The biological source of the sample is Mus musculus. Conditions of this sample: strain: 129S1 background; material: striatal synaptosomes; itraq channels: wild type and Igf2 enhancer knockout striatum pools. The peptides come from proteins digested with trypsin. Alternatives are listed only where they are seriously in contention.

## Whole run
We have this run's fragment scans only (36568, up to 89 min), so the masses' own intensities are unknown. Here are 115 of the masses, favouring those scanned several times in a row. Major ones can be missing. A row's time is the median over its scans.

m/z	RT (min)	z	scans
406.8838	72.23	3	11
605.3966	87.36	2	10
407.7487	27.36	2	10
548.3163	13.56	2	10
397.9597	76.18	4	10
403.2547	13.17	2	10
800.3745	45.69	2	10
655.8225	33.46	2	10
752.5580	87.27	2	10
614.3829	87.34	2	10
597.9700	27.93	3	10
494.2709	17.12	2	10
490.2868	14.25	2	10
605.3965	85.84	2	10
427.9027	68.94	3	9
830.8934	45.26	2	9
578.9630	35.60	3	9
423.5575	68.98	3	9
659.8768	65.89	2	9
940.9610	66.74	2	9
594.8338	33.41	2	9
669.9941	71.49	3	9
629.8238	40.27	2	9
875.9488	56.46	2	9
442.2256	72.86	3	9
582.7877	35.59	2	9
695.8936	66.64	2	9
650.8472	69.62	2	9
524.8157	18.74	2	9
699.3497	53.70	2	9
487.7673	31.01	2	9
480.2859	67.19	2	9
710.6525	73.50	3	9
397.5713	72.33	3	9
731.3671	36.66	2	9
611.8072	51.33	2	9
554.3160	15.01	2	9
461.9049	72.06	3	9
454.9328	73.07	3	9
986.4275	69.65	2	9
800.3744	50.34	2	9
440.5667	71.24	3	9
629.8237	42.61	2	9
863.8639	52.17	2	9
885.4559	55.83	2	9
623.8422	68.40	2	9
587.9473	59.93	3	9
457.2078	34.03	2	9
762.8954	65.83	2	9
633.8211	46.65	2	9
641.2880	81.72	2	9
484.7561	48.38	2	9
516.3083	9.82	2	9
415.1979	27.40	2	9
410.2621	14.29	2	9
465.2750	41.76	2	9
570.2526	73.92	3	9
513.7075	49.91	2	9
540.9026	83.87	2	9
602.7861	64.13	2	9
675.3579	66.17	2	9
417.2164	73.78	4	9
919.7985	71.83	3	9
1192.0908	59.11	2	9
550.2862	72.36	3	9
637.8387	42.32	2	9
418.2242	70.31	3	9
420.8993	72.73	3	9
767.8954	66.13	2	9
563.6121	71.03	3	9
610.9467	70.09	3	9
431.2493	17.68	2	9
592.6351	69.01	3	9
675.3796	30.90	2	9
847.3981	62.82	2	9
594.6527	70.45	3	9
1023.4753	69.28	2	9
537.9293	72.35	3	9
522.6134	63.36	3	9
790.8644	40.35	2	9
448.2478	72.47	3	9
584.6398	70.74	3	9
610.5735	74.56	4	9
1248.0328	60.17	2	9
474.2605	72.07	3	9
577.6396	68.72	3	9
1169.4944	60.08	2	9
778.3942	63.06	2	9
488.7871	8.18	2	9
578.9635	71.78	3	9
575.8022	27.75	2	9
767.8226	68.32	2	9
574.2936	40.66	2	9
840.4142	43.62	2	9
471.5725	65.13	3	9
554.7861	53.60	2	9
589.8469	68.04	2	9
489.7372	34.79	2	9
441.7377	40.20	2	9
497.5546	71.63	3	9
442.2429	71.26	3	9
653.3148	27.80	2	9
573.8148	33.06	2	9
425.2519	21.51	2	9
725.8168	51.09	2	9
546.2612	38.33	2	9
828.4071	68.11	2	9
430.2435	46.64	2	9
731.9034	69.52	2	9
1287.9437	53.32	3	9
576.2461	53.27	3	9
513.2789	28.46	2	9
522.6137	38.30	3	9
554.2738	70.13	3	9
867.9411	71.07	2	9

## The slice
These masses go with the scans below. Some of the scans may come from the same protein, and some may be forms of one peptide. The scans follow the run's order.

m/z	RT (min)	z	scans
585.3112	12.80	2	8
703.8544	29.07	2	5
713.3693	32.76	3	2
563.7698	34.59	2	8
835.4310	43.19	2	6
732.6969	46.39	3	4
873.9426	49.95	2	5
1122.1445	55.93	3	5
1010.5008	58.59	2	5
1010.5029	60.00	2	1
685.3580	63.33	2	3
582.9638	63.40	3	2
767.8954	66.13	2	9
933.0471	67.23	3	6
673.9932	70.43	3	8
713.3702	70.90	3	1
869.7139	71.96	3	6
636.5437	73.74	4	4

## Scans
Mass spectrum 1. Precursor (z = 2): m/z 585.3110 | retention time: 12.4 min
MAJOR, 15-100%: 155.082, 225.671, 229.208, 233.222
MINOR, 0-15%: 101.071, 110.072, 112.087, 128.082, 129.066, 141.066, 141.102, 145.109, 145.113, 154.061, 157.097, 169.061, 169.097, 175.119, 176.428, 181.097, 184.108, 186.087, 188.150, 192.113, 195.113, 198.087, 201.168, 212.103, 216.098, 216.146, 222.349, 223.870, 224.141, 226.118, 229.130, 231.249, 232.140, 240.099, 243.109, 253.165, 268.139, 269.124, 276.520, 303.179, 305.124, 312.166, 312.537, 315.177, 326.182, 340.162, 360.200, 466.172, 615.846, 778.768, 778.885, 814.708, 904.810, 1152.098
Assigned peaks:
ion	m/z
immonium Q	101.071
cleaved tag	145.109
immonium R-NH3	112.087
y1	175.119
a1	188.150
b2	303.179
b3	360.200
b1	216.146
ID: [iTRAQ4plex]-ASGAPPGGQQR
Est. probability: 90%

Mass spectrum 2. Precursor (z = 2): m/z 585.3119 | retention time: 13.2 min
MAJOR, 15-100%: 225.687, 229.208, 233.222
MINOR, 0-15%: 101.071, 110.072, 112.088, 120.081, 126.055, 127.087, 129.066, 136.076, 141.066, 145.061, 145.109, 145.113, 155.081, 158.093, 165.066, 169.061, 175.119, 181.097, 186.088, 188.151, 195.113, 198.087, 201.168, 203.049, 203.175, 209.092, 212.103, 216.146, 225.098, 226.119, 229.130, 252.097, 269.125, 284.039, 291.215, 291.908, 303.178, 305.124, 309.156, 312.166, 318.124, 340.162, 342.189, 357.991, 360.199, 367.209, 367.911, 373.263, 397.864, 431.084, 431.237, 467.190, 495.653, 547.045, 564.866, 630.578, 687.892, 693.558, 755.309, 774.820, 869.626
Same precursor as scan 1. Shared peaks include scan 1's b1, b2, b3 and y1.
Assigned peaks:
ion	m/z
cleaved tag	145.109
immonium Q	101.071
y1-NH3	158.093
y1	175.119
immonium R-NH3	112.088
a1	188.151
b3	360.199
b1	216.146
b4	431.237
b3-H2O	342.189
b2	303.178
ID: [iTRAQ4plex]-ASGAPPGGQQR
Est. probability: 90%

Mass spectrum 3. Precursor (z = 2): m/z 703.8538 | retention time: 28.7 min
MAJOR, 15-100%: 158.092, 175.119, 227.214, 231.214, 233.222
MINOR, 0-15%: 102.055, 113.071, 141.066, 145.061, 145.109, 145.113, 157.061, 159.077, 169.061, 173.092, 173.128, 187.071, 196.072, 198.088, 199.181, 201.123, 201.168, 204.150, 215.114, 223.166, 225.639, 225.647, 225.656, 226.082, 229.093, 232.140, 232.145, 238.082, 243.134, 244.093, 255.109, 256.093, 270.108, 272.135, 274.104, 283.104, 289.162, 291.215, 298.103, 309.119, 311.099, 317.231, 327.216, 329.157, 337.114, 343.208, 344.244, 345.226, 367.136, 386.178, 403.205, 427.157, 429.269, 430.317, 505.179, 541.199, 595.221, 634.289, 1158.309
Assigned peaks:
ion	m/z
y1-NH3	158.092
y1	175.119
cleaved tag	145.109
b1	232.140
immonium E	102.055
y2-NH3	215.114
b2	345.226
y3-NH3	272.135
a2	317.231
y5-NH3	386.178
y4-NH3	329.157
b2-H2O	327.216
a3	430.317
y8	634.289
y3	289.162
y5	403.205
ID: [iTRAQ4plex]-SLLEGEGSSGGGGR
Est. probability: 90%

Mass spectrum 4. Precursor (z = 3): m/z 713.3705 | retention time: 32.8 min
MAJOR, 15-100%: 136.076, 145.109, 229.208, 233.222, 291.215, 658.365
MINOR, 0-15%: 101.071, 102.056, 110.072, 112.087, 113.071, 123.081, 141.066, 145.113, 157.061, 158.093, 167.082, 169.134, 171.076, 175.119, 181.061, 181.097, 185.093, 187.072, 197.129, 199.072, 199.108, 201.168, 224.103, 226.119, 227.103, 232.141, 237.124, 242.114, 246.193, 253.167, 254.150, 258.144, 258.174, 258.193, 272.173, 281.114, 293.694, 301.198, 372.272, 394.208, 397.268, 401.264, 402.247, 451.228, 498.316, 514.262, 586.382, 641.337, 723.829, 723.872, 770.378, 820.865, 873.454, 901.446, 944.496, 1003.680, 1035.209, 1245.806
Assigned peaks:
ion	m/z
b4	658.365
immonium Y	136.076
y1	291.215
cleaved tag	145.109
immonium E	102.056
y2-NH3	402.247
b4-NH3	641.337
b6	901.446
immonium R-NH3	112.087
b3²⁺	272.173
immonium Q	101.071
b2-NH3	397.268
y2-H2O	401.264
internal PVG	254.150
b5²⁺	394.208
b6²⁺	451.228
b5-NH3	770.378
a6	873.454
b1	258.193
internal VGT	258.144
ID: [iTRAQ4plex]-LREDENAEPVGTTYQK[iTRAQ4plex]
Est. probability: 90%

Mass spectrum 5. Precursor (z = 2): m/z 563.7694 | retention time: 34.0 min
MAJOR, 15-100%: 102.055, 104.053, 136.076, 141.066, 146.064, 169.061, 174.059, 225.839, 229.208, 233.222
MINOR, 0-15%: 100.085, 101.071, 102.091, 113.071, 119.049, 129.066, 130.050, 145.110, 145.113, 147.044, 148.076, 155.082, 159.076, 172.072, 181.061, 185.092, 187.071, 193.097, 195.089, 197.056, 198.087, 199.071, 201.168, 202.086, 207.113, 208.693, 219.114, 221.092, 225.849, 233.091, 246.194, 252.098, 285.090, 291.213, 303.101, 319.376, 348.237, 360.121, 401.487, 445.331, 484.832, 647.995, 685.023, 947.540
Assigned peaks:
ion	m/z
immonium Y	136.076
immonium M	104.053
immonium E	102.055
a1	146.064
b1	174.059
b2	303.101
y2	348.237
cleaved tag	145.110
y1	291.213
b3	360.121
b2-H2O	285.090
ID: [Acetyl]-MEGGAYGAGK[iTRAQ4plex]
Est. probability: 95%

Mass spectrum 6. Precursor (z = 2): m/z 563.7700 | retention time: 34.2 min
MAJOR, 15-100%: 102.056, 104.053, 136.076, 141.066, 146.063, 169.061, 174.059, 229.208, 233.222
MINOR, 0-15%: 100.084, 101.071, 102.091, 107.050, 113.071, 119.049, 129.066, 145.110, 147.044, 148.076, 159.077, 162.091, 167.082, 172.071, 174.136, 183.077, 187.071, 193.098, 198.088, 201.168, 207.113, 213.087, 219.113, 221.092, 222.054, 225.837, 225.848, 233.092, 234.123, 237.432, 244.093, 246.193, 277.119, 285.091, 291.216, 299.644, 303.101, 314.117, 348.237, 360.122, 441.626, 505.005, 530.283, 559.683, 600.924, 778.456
Same precursor as scan 5 and at about the same time. The peaks in common include that scan's b1, b2, b3, y1 and y2.
Assigned peaks:
ion	m/z
immonium Y	136.076
immonium E	102.056
immonium M	104.053
a1	146.063
b1	174.059
b2	303.101
y1	291.216
y2	348.237
cleaved tag	145.110
b2-H2O	285.091
internal EGG	244.093
b3	360.122
ID: [Acetyl]-MEGGAYGAGK[iTRAQ4plex]
Est. probability: 95%

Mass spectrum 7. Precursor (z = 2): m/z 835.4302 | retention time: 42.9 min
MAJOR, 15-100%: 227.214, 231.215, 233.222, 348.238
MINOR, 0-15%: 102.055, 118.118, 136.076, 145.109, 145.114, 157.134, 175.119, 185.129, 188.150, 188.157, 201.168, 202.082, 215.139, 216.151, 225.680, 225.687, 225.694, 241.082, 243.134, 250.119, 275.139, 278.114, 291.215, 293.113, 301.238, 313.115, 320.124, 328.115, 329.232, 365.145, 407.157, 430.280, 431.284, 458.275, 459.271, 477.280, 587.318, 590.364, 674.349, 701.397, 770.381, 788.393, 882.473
Assigned peaks:
ion	m/z
y2	348.238
b3	458.275
y1	291.215
cleaved tag	145.109
y3	477.280
y4	590.364
b2	329.232
b4	587.318
immonium Y	136.076
y3-H2O	459.271
a1	188.150
b6	788.393
a3	430.280
b5	674.349
a2	301.238
immonium E	102.055
y5-H2O	701.397
internal NYE	407.157
internal SNY	365.145
y6	882.473
b6-H2O	770.381
ID: [iTRAQ4plex]-ALEESNYELEGK[iTRAQ4plex]
Est. probability: 99%

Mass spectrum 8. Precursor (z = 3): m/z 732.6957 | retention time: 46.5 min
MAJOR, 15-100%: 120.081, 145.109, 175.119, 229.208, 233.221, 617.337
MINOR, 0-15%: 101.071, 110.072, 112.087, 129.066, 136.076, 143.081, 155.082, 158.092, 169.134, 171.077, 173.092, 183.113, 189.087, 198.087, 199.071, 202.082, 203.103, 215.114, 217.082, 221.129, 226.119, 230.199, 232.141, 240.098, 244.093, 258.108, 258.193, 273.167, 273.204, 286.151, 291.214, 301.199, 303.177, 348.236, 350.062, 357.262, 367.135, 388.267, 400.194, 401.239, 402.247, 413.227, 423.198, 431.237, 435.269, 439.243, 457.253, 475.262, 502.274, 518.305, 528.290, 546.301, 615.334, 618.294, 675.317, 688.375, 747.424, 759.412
Assigned peaks:
ion	m/z
immonium F	120.081
cleaved tag	145.109
b5	617.337
y1	175.119
y1-NH3	158.092
b4	546.301
b6	688.375
immonium Q	101.071
b1	273.167
b4-H2O	528.290
b3-H2O	457.253
y2-NH3	215.114
immonium R-NH3	112.087
internal GGS	202.082
b3	475.262
y9	675.317
y2	232.141
b7	759.412
y3-NH3	286.151
a4	518.305
y3	303.177
y8	618.294
y5-NH3	400.194
ID: [iTRAQ4plex]-QTTAAAAATFSEQVGGGSGGAGR
Est. probability: 99%

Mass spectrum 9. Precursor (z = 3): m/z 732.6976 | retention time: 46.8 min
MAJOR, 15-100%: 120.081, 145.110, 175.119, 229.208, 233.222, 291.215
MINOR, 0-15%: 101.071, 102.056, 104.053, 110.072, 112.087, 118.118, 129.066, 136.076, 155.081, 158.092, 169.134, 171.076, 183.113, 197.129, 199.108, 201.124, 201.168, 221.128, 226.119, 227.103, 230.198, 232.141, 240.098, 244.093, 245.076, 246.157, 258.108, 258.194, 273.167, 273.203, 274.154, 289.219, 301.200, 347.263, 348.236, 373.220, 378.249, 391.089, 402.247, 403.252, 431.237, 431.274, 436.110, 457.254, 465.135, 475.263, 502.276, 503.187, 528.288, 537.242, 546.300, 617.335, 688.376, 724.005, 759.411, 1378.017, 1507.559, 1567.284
Same precursor as scan 8 and at about the same time. Recurring here: scan 8's b1, b3, b4, b5, b6, b7, y1 and y2.
Assigned peaks:
ion	m/z
cleaved tag	145.110
immonium F	120.081
y1	175.119
b5	617.335
y1-NH3	158.092
immonium R-NH3	112.087
immonium Q	101.071
immonium E	102.056
b4	546.300
b6	688.376
b1	273.167
y2	232.141
b4-H2O	528.288
b3-H2O	457.254
b7	759.411
b3	475.263
ID: [iTRAQ4plex]-QTTAAAAATFSEQVGGGSGGAGR
Est. probability: 90%

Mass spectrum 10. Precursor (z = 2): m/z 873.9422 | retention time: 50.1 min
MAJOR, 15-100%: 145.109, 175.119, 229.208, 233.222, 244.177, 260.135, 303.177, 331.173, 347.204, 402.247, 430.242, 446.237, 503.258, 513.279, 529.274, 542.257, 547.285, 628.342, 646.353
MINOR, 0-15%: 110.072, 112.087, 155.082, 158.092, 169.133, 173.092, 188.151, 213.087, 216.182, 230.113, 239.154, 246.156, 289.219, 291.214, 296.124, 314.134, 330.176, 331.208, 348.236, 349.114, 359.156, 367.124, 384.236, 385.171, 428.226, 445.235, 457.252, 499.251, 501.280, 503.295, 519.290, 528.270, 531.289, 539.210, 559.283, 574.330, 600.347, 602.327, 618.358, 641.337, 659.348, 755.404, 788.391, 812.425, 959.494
Assigned peaks:
ion	m/z
b2	331.173
y3	347.204
y1	175.119
b1	260.135
cleaved tag	145.109
b3	430.242
a3	402.247
b4-H2O	513.279
a2	303.177
y5-NH3	542.257
y5	559.283
y9	959.494
y8	812.425
y1-NH3	158.092
internal PDT	314.134
a4	503.295
y2	246.156
y7	755.404
b5	659.348
b6	788.391
internal PDTA	385.171
internal PDT-H2O	296.124
b5-H2O	641.337
internal TQE	359.156
immonium R-NH3	112.087
b4	531.289
y3-NH3	330.176
ID: [iTRAQ4plex]-N[Deamidated]AVTQEFGPVPDTAR
Est. probability: 99%

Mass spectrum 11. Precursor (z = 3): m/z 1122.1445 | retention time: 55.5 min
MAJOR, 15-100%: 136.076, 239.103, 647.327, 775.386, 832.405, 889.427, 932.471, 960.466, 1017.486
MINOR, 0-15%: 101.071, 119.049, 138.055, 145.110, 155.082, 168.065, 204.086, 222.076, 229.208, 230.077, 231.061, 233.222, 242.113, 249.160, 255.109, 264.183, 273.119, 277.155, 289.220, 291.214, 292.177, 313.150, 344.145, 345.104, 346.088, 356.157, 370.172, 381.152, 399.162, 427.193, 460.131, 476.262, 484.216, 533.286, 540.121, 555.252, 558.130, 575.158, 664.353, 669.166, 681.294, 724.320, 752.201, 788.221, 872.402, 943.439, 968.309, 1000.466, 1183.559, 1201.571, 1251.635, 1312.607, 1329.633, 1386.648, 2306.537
Assigned peaks:
ion	m/z
immonium Y	136.076
b9	960.466
b10	1017.486
y2	239.103
b8	889.427
b6	775.386
b7	832.405
b5	647.327
a9	932.471
b1	292.177
cleaved tag	145.110
b3	476.262
internal DNDD	460.131
internal DDD	346.088
b12	1201.571
b8-NH3	872.402
b9-NH3	943.439
b10-NH3	1000.466
internal PSGNQ	484.216
b13	1329.633
internal DND	345.104
internal PSGN	356.157
internal LY-CO	249.160
b13-NH3	1312.607
b12-H2O	1183.559
internal PSQ	313.150
b14	1386.648
internal DN	230.077
internal GPSQ	370.172
a1	264.183
immonium Q	101.071
b4	533.286
internal GP	155.082
internal PSG	242.113
internal DD	231.061
internal SQG	273.119
internal LY	277.155
internal DDL	344.145
internal SQG-H2O	255.109
ID: [iTRAQ4plex]-FPSGNQGGAGPSQGSGGGTGGSVYTEDNDDDLYG
Est. probability: 90%

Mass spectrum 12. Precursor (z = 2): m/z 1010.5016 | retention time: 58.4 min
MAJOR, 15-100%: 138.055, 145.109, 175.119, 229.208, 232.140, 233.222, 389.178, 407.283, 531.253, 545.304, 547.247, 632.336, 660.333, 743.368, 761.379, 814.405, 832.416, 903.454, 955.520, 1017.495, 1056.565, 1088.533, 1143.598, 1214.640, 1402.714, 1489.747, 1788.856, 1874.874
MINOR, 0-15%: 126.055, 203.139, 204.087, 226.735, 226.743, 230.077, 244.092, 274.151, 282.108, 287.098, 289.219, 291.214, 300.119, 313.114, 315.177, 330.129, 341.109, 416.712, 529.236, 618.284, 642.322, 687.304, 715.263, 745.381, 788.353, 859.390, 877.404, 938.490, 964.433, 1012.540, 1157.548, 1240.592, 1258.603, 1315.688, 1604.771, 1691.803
Assigned peaks:
ion	m/z
y14	1489.747
y8	955.520
y17	1788.856
b4	531.253
y10	1143.598
b1	232.140
cleaved tag	145.109
y1	175.119
y4	545.304
y11	1214.640
y13	1402.714
y9	1056.565
y6	745.381
y12	1315.688
internal PSD	300.119
b8	877.404
y16	1691.803
y15	1604.771
b9	964.433
b8-H2O	859.390
b5	618.284
b7-H2O	788.353
b6-H2O	687.304
internal PSD-H2O	282.108
y8-NH3	938.490
ID: [iTRAQ4plex]-SPSDSSTASTPIAEQIER
Est. probability: 99%

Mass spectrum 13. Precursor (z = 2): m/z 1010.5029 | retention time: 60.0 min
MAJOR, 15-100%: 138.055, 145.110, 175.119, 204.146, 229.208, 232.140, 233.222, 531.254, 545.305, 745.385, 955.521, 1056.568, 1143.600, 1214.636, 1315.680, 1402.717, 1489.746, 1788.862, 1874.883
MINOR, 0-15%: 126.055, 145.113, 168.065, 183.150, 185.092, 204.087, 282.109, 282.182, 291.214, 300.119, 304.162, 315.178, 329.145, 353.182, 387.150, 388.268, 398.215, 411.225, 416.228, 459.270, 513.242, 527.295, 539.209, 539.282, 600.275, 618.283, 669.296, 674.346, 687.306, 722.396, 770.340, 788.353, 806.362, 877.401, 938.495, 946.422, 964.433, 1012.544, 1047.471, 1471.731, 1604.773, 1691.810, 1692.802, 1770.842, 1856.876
The same precursor as scan 12, but 2 min later. Shared peaks include scan 12's y10, y11, y12, y13, y14, y15, y16 and y17.
Assigned peaks:
ion	m/z
y8	955.521
y14	1489.746
b4	531.254
y17	1788.862
b1	232.140
y10	1143.600
cleaved tag	145.110
y11	1214.636
y1	175.119
a1	204.146
y12	1315.680
y4	545.305
y13	1402.717
y6	745.385
y9	1056.568
internal PSD	300.119
y8-NH3	938.495
y15	1604.773
b10-H2O	1047.471
b9-H2O	946.422
b6-H2O	687.306
b7-H2O	788.353
b5	618.283
y17-H2O	1770.842
b3	416.228
internal PSDS	387.150
b8	877.401
b4-H2O	513.242
y5	674.346
b7	806.362
internal AEQ	329.145
b5-H2O	600.275
y2	304.162
y14-H2O	1471.731
internal PSD-H2O	282.109
b9	964.433
y16	1691.810
internal PS	185.092
internal PIAEQ	539.282
y4-H2O	527.295
internal PIAE	411.225
internal PIA	282.182
b3-H2O	398.215
ID: [iTRAQ4plex]-SPSDSSTASTPIAEQIER
Est. probability: 99%

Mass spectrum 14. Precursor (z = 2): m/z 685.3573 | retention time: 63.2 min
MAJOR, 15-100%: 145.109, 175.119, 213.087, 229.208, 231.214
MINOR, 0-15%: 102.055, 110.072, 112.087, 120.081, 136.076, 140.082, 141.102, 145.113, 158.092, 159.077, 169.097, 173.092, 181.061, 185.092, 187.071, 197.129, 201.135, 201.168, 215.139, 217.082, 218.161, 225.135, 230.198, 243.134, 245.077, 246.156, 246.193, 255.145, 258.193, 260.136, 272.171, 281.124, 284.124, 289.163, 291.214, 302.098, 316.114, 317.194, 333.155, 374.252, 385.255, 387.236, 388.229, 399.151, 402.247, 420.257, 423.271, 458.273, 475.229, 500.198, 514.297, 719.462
Assigned peaks:
ion	m/z
cleaved tag	145.109
y1	175.119
y2-NH3	255.145
y1-NH3	158.092
immonium E	102.055
y2	272.171
immonium R-NH3	112.087
b1	258.193
a1	230.198
y4	514.297
b3	458.273
y3	385.255
b2	387.236
ID: [iTRAQ4plex]-LEAPDADELPR
Est. probability: 90%

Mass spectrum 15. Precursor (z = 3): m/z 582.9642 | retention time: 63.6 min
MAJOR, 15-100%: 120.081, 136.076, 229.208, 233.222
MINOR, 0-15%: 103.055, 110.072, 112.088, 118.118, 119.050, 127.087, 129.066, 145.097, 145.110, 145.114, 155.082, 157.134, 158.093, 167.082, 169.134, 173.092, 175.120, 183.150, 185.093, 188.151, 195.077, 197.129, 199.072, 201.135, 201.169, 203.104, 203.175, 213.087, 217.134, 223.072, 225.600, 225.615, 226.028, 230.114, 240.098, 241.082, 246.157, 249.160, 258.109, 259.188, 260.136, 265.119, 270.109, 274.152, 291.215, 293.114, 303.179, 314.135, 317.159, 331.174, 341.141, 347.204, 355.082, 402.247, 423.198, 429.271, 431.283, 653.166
Assigned peaks: nothing assigned
ID: unidentified

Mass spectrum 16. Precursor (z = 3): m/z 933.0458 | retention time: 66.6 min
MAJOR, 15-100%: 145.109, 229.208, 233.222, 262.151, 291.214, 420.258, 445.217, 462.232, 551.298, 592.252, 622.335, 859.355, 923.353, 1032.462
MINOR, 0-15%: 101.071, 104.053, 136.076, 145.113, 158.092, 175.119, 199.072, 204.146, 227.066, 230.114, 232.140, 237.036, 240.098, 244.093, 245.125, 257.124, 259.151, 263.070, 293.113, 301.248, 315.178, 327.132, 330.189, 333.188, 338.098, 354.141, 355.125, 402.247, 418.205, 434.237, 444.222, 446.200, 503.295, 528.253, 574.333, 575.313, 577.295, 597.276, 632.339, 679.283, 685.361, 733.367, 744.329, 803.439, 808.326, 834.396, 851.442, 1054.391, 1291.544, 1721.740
Assigned peaks:
ion	m/z
b7	923.353
y1	291.214
b3	445.217
b7-CH4SO	859.355
y2	420.258
y4	622.335
cleaved tag	145.109
y3	551.298
b4	592.252
b6	808.326
y2-H2O	402.247
immonium Q	101.071
b4-CH4SO	528.253
b1	259.151
y6	851.442
b5	679.283
immonium M	104.053
b6-CH4SO	744.329
y5-NH3	733.367
b2	330.189
ID: [iTRAQ4plex]-NADM[Oxidation]SEDM[Oxidation]QQDAVDC[Methylthio]ATQAMEK[iTRAQ4plex]
Est. probability: 99%
Another precursor seems to contribute: [iTRAQ4plex]-STELGSDYYELSDSR (2+), giving y1 175.119, y2 262.151, b2 333.188, b3 462.232, b4 575.313, y5 577.295, b5 632.339, b7 834.396, y8 1032.462, y11 1291.544

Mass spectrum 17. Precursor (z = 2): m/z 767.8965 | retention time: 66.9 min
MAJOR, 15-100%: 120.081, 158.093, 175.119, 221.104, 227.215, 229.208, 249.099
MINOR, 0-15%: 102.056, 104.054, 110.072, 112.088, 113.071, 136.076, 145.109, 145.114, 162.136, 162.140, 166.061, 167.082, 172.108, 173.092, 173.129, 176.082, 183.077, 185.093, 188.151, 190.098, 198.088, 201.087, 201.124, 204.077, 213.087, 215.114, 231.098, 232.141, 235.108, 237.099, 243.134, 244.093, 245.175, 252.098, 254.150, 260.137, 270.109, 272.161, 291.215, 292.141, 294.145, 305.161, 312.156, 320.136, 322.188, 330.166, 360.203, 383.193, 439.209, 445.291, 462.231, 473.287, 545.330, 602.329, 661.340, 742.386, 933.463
Assigned peaks:
ion	m/z
y1	175.119
y1-NH3	158.093
y2	232.141
cleaved tag	145.109
immonium E	102.056
immonium R-NH3	112.088
y2-NH3	215.114
b4	602.329
b2	360.203
y4	462.231
b6-H2O	742.386
a1	245.175
a3	445.291
b3	473.287
y9	933.463
ID: [iTRAQ4plex]-QSLEASLAETEGR
Est. probability: 90%

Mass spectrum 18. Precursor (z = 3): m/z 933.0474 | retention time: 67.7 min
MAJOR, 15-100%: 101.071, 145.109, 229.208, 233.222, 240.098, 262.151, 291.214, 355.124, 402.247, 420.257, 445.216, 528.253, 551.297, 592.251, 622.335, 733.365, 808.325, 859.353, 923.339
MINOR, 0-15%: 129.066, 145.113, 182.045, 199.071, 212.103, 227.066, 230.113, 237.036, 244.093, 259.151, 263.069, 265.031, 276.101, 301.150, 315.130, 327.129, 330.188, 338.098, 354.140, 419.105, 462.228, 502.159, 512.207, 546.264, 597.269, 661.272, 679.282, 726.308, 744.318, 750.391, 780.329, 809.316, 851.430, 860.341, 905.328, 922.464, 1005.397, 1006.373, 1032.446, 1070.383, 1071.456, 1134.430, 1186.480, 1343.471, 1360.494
Same precursor as scan 16. Shared peaks include that scan's b5, b6, b7, y1, y2, y3, y4 and y6.
Assigned peaks:
ion	m/z
y1	291.214
b3	445.216
b7	923.339
y4	622.335
y3	551.297
y2	420.257
b4	592.251
y2-H2O	402.247
b7-CH4SO	859.353
immonium Q	101.071
cleaved tag	145.109
b6	808.325
y5-NH3	733.365
b4-CH4SO	528.253
b1	259.151
y6	851.430
internal QD	244.093
b5	679.282
y5	750.391
internal DM[Oxidation]	263.069
b2	330.188
internal TQ	230.113
internal DC[Methylthio]	265.031
internal ATQ	301.150
b5-H2O	661.272
internal TQ-H2O	212.103
y7	922.464
internal QDA	315.130
internal M[Oxidation]Q	276.101
a6	780.329
b8	1070.383
internal DC[Methylthio]-CO	237.036
ID: [iTRAQ4plex]-NADM[Oxidation]SEDM[Oxidation]QQDAVDC[Methylthio]ATQAMEK[iTRAQ4plex]
Est. probability: 99%

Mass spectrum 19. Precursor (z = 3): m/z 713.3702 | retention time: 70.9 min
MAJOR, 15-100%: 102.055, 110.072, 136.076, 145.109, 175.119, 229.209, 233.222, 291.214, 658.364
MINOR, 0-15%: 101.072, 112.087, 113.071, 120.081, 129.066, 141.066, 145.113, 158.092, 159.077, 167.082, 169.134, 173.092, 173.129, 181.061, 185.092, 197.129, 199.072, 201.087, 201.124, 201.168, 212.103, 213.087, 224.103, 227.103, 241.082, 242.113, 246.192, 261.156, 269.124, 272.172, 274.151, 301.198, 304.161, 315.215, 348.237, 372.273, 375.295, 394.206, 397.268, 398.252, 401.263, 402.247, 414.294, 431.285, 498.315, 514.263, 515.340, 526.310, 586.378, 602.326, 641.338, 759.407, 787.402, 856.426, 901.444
Same precursor as scan 4, but 38 min later. The peaks in common include that scan's b3²⁺, b4, b5²⁺, b6 and y1.
Assigned peaks:
ion	m/z
b4	658.364
y1	291.214
immonium Y	136.076
cleaved tag	145.109
immonium E	102.055
immonium Q	101.072
y2-NH3	402.247
immonium R-NH3	112.087
b4-NH3	641.338
b6	901.444
a3	515.340
b3-NH3	526.310
b2-NH3	397.268
a5	759.407
b3²⁺	272.172
b5	787.402
b2	414.294
b5²⁺	394.206
y2-H2O	401.263
ID: [iTRAQ4plex]-LREDENAEPVGTTYQK[iTRAQ4plex]
Est. probability: 90%

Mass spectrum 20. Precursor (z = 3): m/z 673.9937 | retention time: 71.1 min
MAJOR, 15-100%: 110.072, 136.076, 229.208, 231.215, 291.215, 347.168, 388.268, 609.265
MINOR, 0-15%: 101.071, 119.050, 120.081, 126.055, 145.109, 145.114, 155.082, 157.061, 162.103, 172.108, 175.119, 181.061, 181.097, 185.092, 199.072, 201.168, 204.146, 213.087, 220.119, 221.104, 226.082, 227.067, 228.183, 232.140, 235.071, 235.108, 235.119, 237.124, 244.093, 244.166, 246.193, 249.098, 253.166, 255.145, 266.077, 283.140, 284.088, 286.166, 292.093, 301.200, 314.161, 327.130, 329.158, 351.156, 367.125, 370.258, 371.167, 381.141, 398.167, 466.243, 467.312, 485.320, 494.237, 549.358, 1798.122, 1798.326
Assigned peaks:
ion	m/z
immonium H	110.072
y1	291.215
immonium Y	136.076
y2	388.268
b2	347.168
b4	609.265
cleaved tag	145.109
immonium F	120.081
immonium Q	101.071
internal PG	155.082
b1	232.140
a3	466.243
a1	204.146
internal PGQ	283.140
internal HP	235.119
b3	494.237
y3	485.320
y2-H2O	370.258
internal QD	244.093
internal DPGQ	398.167
internal DP-CO	185.092
internal DP	213.087
y3-H2O	467.312
b2-H2O	329.158
ID: [iTRAQ4plex]-SDFDPGQDTYQHPPK[iTRAQ4plex]
Est. probability: 99%

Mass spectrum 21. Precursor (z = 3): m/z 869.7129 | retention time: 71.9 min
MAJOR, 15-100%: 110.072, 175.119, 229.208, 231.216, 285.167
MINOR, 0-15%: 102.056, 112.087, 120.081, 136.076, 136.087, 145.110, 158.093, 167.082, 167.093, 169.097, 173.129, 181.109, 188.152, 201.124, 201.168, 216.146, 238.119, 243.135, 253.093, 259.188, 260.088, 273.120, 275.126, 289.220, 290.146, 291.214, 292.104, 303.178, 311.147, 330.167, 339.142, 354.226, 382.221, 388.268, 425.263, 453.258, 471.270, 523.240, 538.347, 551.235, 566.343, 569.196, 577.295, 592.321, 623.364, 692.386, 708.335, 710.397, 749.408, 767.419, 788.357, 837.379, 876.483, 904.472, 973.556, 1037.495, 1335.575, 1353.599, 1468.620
Assigned peaks:
ion	m/z
immonium H	110.072
b2-H3PO4	285.167
y1	175.119
y9	1037.495
cleaved tag	145.110
internal HD	253.093
b3-H3PO4	382.221
b4-H3PO4	453.258
y6	708.335
y13	1353.599
y1-NH3	158.093
a1	188.152
b5-H3PO4	566.343
b1	216.146
y2-NH3	273.120
internal SL	201.124
b4	551.235
b8-H3PO4	767.419
internal PA	169.097
immonium R-NH3	112.087
immonium E	102.056
internal SL-CO	173.129
y5	577.295
a4	523.240
b7-H3PO4	710.397
y7	837.379
b6-H3PO4	623.364
y14	1468.620
internal HH	275.126
internal DGS	260.088
internal SLE	330.167
y2	290.146
internal GSGH	339.142
internal LE	243.135
b9-H3PO4	904.472
y13-H2O	1335.575
ID: [iTRAQ4plex]-AS[Phospho]PALGSGHHDGSGDSLEMSSLDR
Est. probability: 99%

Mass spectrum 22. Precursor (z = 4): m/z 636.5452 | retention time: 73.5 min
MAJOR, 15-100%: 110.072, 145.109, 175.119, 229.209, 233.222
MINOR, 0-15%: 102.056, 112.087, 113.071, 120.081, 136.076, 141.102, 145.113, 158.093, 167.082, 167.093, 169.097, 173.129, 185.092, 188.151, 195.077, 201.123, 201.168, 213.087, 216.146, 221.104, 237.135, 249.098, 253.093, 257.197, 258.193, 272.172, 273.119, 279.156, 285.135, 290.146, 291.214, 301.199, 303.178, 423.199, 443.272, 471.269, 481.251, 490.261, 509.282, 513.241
Compared with scan 21, the neutral mass is about 63.97 Da lighter. The peaks in common include that scan's b1, y1 and y2.
Assigned peaks:
ion	m/z
immonium H	110.072
y1	175.119
cleaved tag	145.109
immonium E	102.056
y1-NH3	158.093
immonium R-NH3	112.087
a1	188.151
b1	216.146
b2	303.178
b4	471.269
y2-NH3	273.119
y2	290.146
a4	443.272
y4	490.261
ID: [iTRAQ4plex]-ASPALGSGHHDGSGDSLEM[Oxidation]SSLDR
Est. probability: 85%

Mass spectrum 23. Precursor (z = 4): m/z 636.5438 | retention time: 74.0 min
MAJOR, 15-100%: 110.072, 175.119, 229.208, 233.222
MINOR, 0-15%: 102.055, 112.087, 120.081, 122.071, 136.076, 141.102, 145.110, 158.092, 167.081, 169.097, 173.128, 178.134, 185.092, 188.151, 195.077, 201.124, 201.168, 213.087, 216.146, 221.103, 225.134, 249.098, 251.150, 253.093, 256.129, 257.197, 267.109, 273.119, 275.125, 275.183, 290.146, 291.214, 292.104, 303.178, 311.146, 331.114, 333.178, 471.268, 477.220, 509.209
Same precursor as scan 22. Shared peaks include that scan's b1, b2, b4, y1 and y2.
Assigned peaks:
ion	m/z
immonium H	110.072
y1	175.119
cleaved tag	145.110
immonium E	102.055
y1-NH3	158.092
immonium R-NH3	112.087
a1	188.151
b1	216.146
b2	303.178
b4	471.268
y2-NH3	273.119
internal SPA	256.129
a2	275.183
y2	290.146
ID: [iTRAQ4plex]-ASPALGSGHHDGSGDSLEM[Oxidation]SSLDR
Est. probability: 60%

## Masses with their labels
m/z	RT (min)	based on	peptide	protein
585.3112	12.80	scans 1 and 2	[iTRAQ4plex]-ASGAPPGGQQR	Syn1
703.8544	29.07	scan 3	[iTRAQ4plex]-SLLEGEGSSGGGGR	KRT10 of Homo sapiens (or a close relative), a contaminant
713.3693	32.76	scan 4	[iTRAQ4plex]-LREDENAEPVGTTYQK[iTRAQ4plex]	Dbn1
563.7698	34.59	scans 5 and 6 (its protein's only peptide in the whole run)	[Acetyl]-MEGGAYGAGK[iTRAQ4plex]	Syngr1 (rests on one peptide)
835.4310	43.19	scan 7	[iTRAQ4plex]-ALEESNYELEGK[iTRAQ4plex]	KRT10 of Homo sapiens (or a close relative), a contaminant
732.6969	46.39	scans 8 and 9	[iTRAQ4plex]-QTTAAAAATFSEQVGGGSGGAGR	Syn1
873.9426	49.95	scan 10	[iTRAQ4plex]-N[Deamidated]AVTQEFGPVPDTAR	Aco2
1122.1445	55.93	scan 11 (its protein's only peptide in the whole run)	[iTRAQ4plex]-FPSGNQGGAGPSQGSGGGTGGSVYTEDNDDDLYG	Vcp (rests on one peptide)
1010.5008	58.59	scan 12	[iTRAQ4plex]-SPSDSSTASTPIAEQIER	Dbn1
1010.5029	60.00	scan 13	[iTRAQ4plex]-SPSDSSTASTPIAEQIER	Dbn1
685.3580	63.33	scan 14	[iTRAQ4plex]-LEAPDADELPR	Aco2
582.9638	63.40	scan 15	not assigned	-
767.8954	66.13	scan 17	[iTRAQ4plex]-QSLEASLAETEGR	KRT10 of Homo sapiens (or a close relative), a contaminant
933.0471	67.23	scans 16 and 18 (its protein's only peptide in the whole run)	[iTRAQ4plex]-NADM[Oxidation]SEDM[Oxidation]QQDAVDC[Methylthio]ATQAMEK[iTRAQ4plex]	Dynll2 (rests on one peptide)
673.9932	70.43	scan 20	[iTRAQ4plex]-SDFDPGQDTYQHPPK[iTRAQ4plex]	Aco2
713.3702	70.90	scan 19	[iTRAQ4plex]-LREDENAEPVGTTYQK[iTRAQ4plex]	Dbn1
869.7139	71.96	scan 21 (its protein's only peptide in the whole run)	[iTRAQ4plex]-AS[Phospho]PALGSGHHDGSGDSLEMSSLDR	Tomm70 (rests on one peptide)
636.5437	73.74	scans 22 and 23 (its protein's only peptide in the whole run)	[iTRAQ4plex]-ASPALGSGHHDGSGDSLEM[Oxidation]SSLDR	Tomm70 (rests on one peptide)

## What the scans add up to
- Scans 1, 2, 8 and 9: 2 peptides of Synapsin-1 (Syn1, O88935). These scans cover residues 86-108 and 577-587 of its 706 residues.
- Scans 3, 7 and 17: 3 peptides of Keratin, type I cytoskeletal 10 (KRT10, P13645, Homo sapiens), a common contaminant. These scans cover residues 166-177, 387-399 and 451-464 of its 584 residues.
- Scans 4, 12, 13 and 19: 2 peptides of Drebrin (Dbn1, Q9QXS6). These scans cover residues 150-165 and 385-402 of its 706 residues.
- Scans 10, 14 and 20: 3 peptides of Aconitate hydratase, mitochondrial (Aco2, Q99KI0). These scans cover residues 524-549 and 634-648 of its 780 residues.